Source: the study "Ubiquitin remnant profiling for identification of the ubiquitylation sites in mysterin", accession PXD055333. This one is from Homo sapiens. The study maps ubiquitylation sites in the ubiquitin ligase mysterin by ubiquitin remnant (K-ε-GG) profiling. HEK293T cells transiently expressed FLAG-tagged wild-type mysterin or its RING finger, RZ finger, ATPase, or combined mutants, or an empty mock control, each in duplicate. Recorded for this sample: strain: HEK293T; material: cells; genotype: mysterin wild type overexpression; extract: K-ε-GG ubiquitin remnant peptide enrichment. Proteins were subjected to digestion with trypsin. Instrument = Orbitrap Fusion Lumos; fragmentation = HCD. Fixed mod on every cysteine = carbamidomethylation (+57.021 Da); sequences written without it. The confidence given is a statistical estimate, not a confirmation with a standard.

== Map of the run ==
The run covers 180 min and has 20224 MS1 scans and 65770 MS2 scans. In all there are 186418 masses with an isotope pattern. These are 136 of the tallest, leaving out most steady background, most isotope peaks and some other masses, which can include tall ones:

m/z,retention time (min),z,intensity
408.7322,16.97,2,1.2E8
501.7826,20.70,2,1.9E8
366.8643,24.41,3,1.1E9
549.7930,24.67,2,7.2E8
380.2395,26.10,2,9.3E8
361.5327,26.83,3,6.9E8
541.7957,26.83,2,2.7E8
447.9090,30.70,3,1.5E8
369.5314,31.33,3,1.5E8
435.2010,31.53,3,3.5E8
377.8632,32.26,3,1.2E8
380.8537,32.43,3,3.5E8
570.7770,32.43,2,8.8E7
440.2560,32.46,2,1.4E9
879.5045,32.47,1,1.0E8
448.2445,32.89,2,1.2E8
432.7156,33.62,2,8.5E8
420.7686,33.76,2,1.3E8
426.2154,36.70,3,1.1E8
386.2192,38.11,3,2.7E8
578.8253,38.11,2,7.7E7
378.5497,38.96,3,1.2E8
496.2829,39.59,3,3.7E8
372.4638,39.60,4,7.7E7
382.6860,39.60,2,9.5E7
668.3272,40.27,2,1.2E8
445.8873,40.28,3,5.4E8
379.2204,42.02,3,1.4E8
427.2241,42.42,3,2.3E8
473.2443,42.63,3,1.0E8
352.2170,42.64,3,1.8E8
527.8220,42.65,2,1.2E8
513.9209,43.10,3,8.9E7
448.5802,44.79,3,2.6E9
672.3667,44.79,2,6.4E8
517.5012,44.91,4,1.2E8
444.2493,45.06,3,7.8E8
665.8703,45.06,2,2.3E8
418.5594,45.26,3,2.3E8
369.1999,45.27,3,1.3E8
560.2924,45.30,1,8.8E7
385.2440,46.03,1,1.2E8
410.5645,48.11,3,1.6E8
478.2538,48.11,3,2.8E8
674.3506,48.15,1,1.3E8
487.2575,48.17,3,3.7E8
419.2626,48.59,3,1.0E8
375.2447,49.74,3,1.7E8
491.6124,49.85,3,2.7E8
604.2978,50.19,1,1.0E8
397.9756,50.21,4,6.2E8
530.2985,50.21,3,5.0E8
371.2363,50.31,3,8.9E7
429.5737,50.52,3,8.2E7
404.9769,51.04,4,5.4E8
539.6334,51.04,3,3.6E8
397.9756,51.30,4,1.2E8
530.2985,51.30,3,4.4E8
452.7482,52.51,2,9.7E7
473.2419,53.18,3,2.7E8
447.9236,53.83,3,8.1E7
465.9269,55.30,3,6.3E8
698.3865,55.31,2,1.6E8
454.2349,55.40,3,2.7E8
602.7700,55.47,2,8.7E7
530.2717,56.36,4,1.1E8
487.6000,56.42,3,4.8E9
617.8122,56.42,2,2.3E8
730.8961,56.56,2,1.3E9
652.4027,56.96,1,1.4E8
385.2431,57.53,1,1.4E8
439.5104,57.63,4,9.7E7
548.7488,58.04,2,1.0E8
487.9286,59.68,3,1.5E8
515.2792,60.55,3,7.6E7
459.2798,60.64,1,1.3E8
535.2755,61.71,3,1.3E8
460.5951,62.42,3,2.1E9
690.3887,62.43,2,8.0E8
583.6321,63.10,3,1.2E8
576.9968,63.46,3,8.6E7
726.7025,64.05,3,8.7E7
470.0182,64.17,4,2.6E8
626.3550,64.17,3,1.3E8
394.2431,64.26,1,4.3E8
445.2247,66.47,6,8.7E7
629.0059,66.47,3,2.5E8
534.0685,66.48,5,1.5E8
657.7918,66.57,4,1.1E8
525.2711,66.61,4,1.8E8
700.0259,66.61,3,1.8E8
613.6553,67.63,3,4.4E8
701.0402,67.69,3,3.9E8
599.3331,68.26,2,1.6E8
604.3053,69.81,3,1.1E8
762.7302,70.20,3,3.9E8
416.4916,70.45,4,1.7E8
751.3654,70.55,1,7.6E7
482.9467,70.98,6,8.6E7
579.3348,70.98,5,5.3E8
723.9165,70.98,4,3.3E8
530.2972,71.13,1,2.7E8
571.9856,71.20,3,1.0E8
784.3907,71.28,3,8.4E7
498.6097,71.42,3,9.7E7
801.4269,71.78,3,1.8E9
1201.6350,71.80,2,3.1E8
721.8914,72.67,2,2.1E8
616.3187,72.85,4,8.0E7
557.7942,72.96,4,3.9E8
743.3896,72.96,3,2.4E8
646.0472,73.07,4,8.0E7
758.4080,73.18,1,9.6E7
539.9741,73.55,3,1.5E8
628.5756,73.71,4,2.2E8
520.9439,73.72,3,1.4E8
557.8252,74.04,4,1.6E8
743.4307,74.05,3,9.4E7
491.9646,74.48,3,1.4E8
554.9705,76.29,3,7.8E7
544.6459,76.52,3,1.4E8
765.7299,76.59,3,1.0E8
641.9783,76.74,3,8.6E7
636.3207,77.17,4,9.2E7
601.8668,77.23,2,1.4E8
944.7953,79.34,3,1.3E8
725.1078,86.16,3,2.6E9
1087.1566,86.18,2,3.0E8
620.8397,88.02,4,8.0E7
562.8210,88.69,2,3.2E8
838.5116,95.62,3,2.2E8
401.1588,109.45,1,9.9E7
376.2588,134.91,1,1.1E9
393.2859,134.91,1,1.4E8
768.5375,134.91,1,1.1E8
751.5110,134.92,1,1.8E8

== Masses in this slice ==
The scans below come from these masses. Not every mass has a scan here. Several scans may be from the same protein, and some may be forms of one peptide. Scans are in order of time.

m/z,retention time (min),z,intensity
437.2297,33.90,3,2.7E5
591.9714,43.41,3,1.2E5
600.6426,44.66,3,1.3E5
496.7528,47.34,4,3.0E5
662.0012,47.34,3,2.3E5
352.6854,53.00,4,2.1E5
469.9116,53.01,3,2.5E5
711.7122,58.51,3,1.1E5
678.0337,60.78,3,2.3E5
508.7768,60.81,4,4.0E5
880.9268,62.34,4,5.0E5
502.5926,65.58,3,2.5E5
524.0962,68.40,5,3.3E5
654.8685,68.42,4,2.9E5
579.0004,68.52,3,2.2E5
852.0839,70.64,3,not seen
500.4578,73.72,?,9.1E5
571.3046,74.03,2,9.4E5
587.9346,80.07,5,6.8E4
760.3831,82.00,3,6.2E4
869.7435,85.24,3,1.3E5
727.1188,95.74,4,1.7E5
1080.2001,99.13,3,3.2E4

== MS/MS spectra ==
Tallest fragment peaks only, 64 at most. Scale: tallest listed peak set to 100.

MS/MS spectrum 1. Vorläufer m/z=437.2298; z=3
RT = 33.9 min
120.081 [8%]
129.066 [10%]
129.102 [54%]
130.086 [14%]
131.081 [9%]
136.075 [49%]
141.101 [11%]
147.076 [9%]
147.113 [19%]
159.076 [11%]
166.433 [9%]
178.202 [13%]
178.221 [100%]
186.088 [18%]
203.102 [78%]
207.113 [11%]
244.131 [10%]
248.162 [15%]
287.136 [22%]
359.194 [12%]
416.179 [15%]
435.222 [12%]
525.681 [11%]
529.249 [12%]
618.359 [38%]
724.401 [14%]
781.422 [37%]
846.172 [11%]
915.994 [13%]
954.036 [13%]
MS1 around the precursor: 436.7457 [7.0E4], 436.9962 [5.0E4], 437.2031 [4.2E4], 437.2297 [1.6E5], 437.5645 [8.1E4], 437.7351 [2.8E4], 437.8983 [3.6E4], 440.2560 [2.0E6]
Potential peptides:
- TGQEIYK[GG]QTK [99%]
Source protein: Rab5 GDP/GTP exchange factor (RABGEF1, Q9UJ41)
Assignments:
129.102,y1-H2O
130.086,y1-NH3
131.081,a2
136.075,Y immonium
147.113,y1
159.076,b2
248.162,y2
287.136,b3
359.194,y3-NH3
416.179,b4
618.359,y4
781.422,y5

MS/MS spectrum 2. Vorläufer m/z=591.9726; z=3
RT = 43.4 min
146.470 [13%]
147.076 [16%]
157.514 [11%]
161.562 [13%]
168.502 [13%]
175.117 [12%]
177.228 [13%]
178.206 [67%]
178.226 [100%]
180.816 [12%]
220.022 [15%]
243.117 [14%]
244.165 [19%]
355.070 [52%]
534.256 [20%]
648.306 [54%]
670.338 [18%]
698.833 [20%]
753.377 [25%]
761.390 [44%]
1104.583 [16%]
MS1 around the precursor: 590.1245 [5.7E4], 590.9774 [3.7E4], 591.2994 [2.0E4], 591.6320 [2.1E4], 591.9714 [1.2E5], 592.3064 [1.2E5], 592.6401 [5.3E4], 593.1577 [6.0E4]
Potential peptides:
- HQSVAFTK[GG]LNNASSR [90%]
Source protein: Kinesin-like protein KIF20B (KIF20B, Q96Q89)
Assignments:
175.117,y1
534.256,y5
648.306,y6
670.338,b6
753.377,b7-H2O
761.390,y7
1104.583,y9

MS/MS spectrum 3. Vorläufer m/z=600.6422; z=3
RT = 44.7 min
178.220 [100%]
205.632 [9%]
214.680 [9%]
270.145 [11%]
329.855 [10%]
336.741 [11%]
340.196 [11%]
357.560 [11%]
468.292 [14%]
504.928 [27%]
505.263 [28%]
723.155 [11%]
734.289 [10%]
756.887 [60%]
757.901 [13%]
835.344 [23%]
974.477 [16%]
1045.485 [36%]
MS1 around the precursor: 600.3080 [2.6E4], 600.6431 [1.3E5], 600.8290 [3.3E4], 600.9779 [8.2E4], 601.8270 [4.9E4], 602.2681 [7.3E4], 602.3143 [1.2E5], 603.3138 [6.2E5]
Potential peptides:
- SSLPK[GG]KPITDDDVDR [55%]
- SSLPKK[GG]PITDDDVDR [35%]
The peaks do not settle the modification site.
Source protein: Coatomer subunit beta (COPB1, P53618)
Assignments (first sequence):
270.145,b3-H2O
468.292,int. PK[GG]K
504.928,y12+++
505.263,y12+++ isotope
734.289,y6
756.887,y12++
835.344,y7
1045.485,y9

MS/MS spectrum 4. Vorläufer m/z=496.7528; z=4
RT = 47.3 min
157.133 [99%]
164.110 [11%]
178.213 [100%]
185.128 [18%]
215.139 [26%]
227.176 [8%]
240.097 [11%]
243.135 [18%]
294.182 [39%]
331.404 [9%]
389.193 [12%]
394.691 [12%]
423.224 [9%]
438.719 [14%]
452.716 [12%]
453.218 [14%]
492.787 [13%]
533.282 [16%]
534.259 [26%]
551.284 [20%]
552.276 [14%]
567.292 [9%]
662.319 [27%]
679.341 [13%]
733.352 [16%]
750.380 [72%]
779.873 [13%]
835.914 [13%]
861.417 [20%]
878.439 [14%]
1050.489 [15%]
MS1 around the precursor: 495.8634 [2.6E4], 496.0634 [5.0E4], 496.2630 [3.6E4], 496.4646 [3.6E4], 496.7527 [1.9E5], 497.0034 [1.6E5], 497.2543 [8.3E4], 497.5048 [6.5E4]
Potential peptides:
- ALELDHK[GG]NAQAQQEFK [99%]
Source protein: DnaJ homolog subfamily C member 7 (DNAJC7, Q99615)
Assignments:
157.133,a2
185.128,b2
215.139,int. LE-CO
243.135,int. LE
294.182,y2
423.224,y3
534.259,y4-NH3
551.284,y4
662.319,y5-NH3
679.341,b6
733.352,y6-NH3
750.380,y6
835.914,y13++
861.417,y7-NH3
878.439,y7

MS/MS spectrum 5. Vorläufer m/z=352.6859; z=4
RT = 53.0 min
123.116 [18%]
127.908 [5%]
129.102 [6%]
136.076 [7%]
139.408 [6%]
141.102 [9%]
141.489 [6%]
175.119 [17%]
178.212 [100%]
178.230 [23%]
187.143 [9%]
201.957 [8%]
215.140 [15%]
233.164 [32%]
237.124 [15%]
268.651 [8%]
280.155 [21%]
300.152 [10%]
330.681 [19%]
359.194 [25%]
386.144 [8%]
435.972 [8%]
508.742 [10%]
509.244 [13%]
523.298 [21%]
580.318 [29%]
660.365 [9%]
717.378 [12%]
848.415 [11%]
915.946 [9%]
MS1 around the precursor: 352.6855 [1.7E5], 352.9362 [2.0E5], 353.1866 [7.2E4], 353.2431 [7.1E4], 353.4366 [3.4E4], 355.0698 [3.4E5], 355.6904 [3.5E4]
Potential peptides:
- LFLEGMHYK[GG]R [90%]
Source protein: Rab5 GDP/GTP exchange factor (RABGEF1, Q9UJ41)
Assignments:
136.076,Y immonium
175.119,y1
233.164,a2
359.194,y4++
508.742,y7-H2O++
580.318,y3
717.378,y4
848.415,y5

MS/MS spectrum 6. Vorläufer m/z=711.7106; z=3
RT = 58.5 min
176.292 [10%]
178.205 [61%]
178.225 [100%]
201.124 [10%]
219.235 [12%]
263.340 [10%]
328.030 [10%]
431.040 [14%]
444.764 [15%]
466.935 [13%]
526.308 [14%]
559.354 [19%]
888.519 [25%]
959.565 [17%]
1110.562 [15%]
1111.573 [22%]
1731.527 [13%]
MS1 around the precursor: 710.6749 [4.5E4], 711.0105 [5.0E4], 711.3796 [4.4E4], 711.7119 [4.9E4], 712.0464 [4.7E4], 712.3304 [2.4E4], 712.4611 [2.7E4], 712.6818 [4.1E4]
Potential peptides:
- LSSEQEKEEIASK[GG]SALLR isolated at M+1 [60%]
Source protein: Kinesin-like protein KIF20B (KIF20B, Q96Q89), if the peptide is right
Assignments:
201.124,b2
444.764,y7++
559.354,y5
888.519,y7
959.565,y8

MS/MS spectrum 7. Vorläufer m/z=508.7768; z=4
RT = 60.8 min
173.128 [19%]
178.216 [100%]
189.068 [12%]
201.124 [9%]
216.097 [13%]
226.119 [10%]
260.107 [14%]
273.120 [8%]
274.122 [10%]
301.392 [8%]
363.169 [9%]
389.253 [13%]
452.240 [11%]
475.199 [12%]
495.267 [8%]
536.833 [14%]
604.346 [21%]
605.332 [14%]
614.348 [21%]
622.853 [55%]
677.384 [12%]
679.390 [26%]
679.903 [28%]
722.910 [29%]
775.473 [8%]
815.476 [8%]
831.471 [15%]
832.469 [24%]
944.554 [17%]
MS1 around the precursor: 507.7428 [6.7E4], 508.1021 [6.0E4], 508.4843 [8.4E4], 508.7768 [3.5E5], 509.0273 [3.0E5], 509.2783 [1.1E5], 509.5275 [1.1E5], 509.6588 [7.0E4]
Potential peptides:
- SQGMALSLGDKINLSQK[GG]K [98%]
Source protein: Coatomer subunit beta (COPB1, P53618)
Assignments:
173.128,int. LS-CO
189.068,int. GM
201.124,int. LS
216.097,b2
260.107,int. GMA
273.120,b3
389.253,y2
475.199,b5
536.833,y8++
604.346,y4
614.348,y10-NH3++
622.853,y10++
679.390,y11++
722.910,y12++
831.471,y6
944.554,y7

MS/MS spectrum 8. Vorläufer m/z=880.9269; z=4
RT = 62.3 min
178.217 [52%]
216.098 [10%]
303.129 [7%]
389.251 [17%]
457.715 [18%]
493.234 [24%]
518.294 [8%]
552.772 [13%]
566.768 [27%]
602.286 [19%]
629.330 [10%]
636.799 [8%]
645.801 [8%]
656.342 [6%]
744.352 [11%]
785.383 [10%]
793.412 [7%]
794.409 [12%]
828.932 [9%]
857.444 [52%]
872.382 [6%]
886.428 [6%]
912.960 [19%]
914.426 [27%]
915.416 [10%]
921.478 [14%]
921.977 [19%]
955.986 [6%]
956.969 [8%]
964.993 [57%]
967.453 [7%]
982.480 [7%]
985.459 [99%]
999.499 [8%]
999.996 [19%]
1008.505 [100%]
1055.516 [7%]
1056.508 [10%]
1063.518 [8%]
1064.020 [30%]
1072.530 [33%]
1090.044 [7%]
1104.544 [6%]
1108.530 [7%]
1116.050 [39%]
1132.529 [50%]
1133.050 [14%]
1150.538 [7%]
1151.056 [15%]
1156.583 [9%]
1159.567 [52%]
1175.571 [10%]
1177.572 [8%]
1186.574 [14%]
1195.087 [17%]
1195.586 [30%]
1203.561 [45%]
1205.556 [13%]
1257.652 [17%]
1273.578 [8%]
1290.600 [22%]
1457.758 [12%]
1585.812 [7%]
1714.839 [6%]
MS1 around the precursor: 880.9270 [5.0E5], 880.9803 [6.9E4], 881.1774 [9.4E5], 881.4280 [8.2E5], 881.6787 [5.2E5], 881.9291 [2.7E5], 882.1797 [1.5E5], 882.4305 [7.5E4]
Potential peptides:
- LQREEEEAFASSQSSQGAQSLTFSKFEEK[GG]K [90%]
- LQREEEEAFASSQSSQGAQSLTFSKFEEKK[GG] [10%]
The peaks do not settle the modification site.
Source protein: Rab5 GDP/GTP exchange factor (RABGEF1, Q9UJ41)
Assignments (first sequence):
216.098,int. SQ
303.129,int. SSQ
389.251,y2
457.715,b7++
493.234,b8++
518.294,y3
566.768,b9++
602.286,b10++
629.330,y9++
636.799,b11-H2O++
645.801,b11++
656.342,b5
744.352,b13-H2O++
785.383,b6
793.412,y12++
794.409,y5
828.932,y13++
857.444,y14++
886.428,a7
912.960,y15-NH3++
914.426,b7
921.478,y15++
921.977,y15++ isotope
955.986,y16-H2O++
964.993,y16++
967.453,b8-H2O
985.459,b8
999.499,y17-H2O++
999.996,y17-NH3++
1008.505,y17++
1063.518,y18-H2O++
1064.020,y18-NH3++
1072.530,y18++
1116.050,y19++
1132.529,b9
1151.056,y20-NH3++
1159.567,y20++
1175.571,a10
1186.574,y21-NH3++
1195.087,y21++
1195.586,y21++ isotope
1203.561,b10
1257.652,y9
1273.578,b11-NH3
1290.600,b11
1457.758,y11
1585.812,y12

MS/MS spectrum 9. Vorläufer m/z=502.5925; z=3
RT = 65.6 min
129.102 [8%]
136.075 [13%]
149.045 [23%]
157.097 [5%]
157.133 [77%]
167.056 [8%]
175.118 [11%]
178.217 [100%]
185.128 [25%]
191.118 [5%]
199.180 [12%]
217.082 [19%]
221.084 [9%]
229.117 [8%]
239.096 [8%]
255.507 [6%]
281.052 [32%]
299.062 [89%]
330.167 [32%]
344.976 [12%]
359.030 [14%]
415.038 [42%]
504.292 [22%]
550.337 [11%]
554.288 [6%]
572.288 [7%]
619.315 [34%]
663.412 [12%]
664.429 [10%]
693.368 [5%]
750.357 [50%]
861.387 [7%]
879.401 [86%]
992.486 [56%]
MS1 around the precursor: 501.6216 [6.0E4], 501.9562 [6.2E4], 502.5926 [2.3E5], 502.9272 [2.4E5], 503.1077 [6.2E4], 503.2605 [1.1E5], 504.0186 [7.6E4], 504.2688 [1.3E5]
Potential peptides:
- AITDIIEMDSK[GG]R [99%]
Source protein: Rab5 GDP/GTP exchange factor (RABGEF1, Q9UJ41)
Assignments:
157.133,a2
175.118,y1
185.128,b2
217.082,int. TD
229.117,int. DI
330.167,int. ITD
504.292,y3
619.315,y4
750.357,y5
861.387,y6-H2O
879.401,y6
992.486,y7

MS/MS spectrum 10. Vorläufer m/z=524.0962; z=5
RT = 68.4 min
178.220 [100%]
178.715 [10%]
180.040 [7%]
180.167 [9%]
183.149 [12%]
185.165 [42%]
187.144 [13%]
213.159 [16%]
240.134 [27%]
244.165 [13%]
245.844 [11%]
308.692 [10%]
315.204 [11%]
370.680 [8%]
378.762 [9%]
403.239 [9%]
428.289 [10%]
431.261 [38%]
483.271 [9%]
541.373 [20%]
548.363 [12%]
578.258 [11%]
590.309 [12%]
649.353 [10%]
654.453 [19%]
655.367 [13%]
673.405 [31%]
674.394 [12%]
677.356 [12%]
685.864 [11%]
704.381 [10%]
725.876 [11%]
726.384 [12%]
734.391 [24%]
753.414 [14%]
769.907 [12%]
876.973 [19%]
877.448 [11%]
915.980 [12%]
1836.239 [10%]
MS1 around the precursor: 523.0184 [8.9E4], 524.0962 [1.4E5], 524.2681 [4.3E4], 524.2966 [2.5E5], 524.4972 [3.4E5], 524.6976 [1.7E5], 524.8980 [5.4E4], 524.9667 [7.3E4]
Potential peptides:
- LVEKPSPLTLAPHDFANIK[GG]ANVK [85%]
Source protein: Coatomer subunit beta (COPB1, P53618)
Assignments:
185.165,a2
213.159,b2
431.261,y4
673.405,y5
677.356,y11-NH3++
685.864,y11++
725.876,y12-NH3++
726.384,y12-NH3++ isotope
734.391,y12++
769.907,y13++
876.973,y15++
915.980,b17++

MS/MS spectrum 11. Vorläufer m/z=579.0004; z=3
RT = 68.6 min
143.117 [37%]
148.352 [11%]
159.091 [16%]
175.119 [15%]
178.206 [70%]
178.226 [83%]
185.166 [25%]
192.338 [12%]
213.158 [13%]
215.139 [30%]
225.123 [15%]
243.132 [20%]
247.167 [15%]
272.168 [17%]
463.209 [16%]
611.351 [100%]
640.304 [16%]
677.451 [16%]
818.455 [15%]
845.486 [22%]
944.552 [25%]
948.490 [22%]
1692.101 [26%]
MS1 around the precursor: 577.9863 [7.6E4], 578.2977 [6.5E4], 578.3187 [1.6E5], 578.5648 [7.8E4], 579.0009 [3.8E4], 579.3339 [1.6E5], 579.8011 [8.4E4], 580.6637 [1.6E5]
Potential peptides:
- AVSAVK[GG]NINLPEIPR [60%]
Source protein: AP-3 complex subunit sigma-2 (AP3S2, P59780) (or a close relative), if the peptide is right
Assignments:
143.117,a2
175.119,y1
272.168,y2
611.351,y5

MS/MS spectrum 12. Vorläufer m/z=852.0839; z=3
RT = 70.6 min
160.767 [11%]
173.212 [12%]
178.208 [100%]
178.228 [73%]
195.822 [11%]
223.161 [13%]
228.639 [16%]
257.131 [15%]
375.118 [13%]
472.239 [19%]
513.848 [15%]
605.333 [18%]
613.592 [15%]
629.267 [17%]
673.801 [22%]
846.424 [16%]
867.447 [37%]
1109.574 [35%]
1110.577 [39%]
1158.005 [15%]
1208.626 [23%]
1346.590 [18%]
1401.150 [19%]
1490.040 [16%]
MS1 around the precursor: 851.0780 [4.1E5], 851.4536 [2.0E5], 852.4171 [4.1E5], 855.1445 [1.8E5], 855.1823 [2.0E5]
Potential peptides:
- KLDDAIEDCTNAVK[GG]LDDTYIK [60%]
Source protein: DnaJ homolog subfamily C member 7 (DNAJC7, Q99615), if the peptide is right
Assignments:
472.239,b4
629.267,b11-H2O++
673.801,b12++
846.424,parent-NH3+++
867.447,y7
1109.574,y8
1110.577,y8 isotope
1346.590,b12

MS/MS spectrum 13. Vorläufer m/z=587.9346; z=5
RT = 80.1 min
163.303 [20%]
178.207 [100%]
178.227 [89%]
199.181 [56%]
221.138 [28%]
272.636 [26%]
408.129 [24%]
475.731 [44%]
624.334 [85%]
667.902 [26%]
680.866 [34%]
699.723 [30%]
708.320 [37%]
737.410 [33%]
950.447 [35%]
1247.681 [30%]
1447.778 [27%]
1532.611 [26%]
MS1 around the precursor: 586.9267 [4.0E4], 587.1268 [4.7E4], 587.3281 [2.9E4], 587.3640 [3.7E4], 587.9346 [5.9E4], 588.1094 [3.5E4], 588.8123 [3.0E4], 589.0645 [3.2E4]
Potential peptides:
- ANGLPGK[GG]LMPAPLLSLPEDKILETFR isolated at M+1 [45%]
- AN[Deamidated]GLPGK[GG]LMPAPLLSLPEDKILETFR [15%]
Deamidation and a 13C precursor both add about 1 Da.
Source protein: Ubiquitin carboxyl-terminal hydrolase 42 (USP42, Q9H9J4), if the peptide is right
Assignments (first sequence):
624.334,y10++
680.866,y11++
1247.681,y10
1447.778,y12

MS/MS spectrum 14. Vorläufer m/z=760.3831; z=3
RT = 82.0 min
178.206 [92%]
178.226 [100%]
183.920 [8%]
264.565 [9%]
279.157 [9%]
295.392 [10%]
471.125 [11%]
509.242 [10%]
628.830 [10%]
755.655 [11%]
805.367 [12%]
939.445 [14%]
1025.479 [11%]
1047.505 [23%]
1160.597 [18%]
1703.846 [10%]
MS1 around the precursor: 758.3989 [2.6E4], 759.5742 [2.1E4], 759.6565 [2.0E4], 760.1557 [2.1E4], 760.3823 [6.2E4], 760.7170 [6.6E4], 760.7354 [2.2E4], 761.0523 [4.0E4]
Potential peptides:
- AAAQCYIDLIIK[GG]ESDNNVK [60%]
Source protein: Coatomer subunit beta (COPB1, P53618), if the peptide is right
Assignments:
628.830,y10-NH3++
805.367,y7
1047.505,y8
1160.597,y9

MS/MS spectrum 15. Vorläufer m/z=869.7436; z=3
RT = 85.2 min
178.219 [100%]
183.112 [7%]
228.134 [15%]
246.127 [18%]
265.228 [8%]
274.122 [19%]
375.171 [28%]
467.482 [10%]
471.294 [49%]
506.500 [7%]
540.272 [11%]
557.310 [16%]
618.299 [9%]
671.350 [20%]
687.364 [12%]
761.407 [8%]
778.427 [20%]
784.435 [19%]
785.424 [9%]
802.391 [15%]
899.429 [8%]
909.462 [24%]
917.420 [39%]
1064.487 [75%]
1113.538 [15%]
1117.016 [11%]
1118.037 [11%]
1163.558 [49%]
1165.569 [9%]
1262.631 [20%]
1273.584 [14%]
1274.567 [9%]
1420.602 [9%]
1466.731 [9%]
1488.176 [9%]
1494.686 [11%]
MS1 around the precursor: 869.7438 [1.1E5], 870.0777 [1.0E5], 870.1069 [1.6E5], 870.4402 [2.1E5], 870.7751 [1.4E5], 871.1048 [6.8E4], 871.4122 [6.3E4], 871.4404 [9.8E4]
Potential peptides:
- CLTPEK[GG]ALSGYCGFMAANLYAR [90%]
Source protein: Coatomer subunit beta (COPB1, P53618)
Assignments:
246.127,a2
274.122,b2
375.171,b3
761.407,y7-NH3
778.427,y7
909.462,y8
1113.538,y10
1117.016,y19++
1273.584,y11
1494.686,b12

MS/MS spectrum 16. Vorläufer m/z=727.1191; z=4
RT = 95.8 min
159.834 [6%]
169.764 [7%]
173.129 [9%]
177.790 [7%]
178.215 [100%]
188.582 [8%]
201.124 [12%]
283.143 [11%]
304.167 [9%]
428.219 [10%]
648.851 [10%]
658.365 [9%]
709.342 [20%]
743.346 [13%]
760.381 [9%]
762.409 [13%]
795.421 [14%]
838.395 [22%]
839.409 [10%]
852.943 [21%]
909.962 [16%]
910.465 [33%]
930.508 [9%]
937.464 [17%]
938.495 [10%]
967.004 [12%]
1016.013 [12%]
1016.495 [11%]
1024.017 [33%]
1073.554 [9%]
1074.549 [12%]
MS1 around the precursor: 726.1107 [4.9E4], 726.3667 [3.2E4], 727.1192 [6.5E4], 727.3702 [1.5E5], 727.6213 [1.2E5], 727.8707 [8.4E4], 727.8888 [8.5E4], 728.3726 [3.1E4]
Potential peptides:
- VTVNTNMVDLNDYLQHILK[GG]STNMK [45%]
- VTVNTNMVDLNDYLQHILKSTNMK[GG] [40%]
The peaks do not settle the modification site.
Source protein: Coatomer subunit beta (COPB1, P53618)
Assignments (first sequence):
173.129,a2
201.124,b2
743.346,b7-NH3
795.421,y12++
852.943,y13++
909.962,y14++
910.465,y14++ isotope
1024.017,y16++
1073.554,y17++

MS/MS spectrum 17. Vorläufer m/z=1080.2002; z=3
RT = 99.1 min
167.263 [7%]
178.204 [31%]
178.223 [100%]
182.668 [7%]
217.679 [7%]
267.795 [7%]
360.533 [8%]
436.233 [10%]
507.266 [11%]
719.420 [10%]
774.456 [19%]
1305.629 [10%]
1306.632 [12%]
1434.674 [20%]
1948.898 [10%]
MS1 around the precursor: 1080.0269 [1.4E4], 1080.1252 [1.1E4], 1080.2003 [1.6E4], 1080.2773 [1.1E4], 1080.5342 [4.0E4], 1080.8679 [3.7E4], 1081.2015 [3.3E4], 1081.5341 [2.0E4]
Potential peptides:
- K[GG]ITAFVPNDGCLNFIEENDEVLVAGFGR [60%]
Source protein: Small ribosomal subunit protein uS12 (RPS23, P62266), if the peptide is right
Assignments:
436.233,y4
507.266,y5
719.420,y7
774.456,b6
1305.629,y12
1306.632,y12 isotope
1434.674,y13

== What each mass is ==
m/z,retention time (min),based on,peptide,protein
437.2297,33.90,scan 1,TGQEIYK[GG]QTK,RABGEF1
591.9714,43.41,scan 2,HQSVAFTK[GG]LNNASSR,KIF20B
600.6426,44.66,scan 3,SSLPK[GG]KPITDDDVDR (site uncertain),COPB1
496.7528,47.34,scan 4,ALELDHK[GG]NAQAQQEFK,DNAJC7
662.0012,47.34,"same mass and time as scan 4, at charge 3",ALELDHK[GG]NAQAQQEFK,DNAJC7
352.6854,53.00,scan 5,LFLEGMHYK[GG]R,RABGEF1
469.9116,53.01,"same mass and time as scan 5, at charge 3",LFLEGMHYK[GG]R,RABGEF1
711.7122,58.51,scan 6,LSSEQEKEEIASK[GG]SALLR isolated at M+1 (uncertain),"KIF20B, if the peptide is right"
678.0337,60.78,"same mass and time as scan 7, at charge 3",SQGMALSLGDKINLSQK[GG]K,COPB1
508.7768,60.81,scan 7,SQGMALSLGDKINLSQK[GG]K,COPB1
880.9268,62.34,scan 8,LQREEEEAFASSQSSQGAQSLTFSKFEEK[GG]K (site uncertain),RABGEF1
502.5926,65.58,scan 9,AITDIIEMDSK[GG]R,RABGEF1
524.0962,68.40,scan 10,LVEKPSPLTLAPHDFANIK[GG]ANVK,COPB1
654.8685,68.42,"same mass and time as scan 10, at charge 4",LVEKPSPLTLAPHDFANIK[GG]ANVK,COPB1
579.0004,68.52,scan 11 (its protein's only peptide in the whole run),AVSAVK[GG]NINLPEIPR (uncertain),"AP3S2 (or a close relative), if the peptide is right (rests on one peptide)"
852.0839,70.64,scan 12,KLDDAIEDCTNAVK[GG]LDDTYIK (uncertain),"DNAJC7, if the peptide is right"
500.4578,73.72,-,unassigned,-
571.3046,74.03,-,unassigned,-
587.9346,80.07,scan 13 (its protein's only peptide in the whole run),ANGLPGK[GG]LMPAPLLSLPEDKILETFR isolated at M+1 (only a guess),"USP42, if the peptide is right (rests on one peptide)"
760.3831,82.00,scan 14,AAAQCYIDLIIK[GG]ESDNNVK (uncertain),"COPB1, if the peptide is right"
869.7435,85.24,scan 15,CLTPEK[GG]ALSGYCGFMAANLYAR,COPB1
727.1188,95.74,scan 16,VTVNTNMVDLNDYLQHILK[GG]STNMK (site uncertain),COPB1
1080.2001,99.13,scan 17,K[GG]ITAFVPNDGCLNFIEENDEVLVAGFGR (uncertain),"RPS23, if the peptide is right"

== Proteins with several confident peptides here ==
- Scans 1, 5, 8 and 9: 4 peptides of Rab5 GDP/GTP exchange factor (RABGEF1, Q9UJ41). These scans cover residues 61-90, 152-171 and 271-282 of its 491 residues.
- Scans 3, 7, 10, 15 and 16: 5 peptides of Coatomer subunit beta (COPB1, P53618). These scans cover residues 598-612, 768-790, 853-898 and 933-950 of its 953 residues. Scan 14 may belong here too.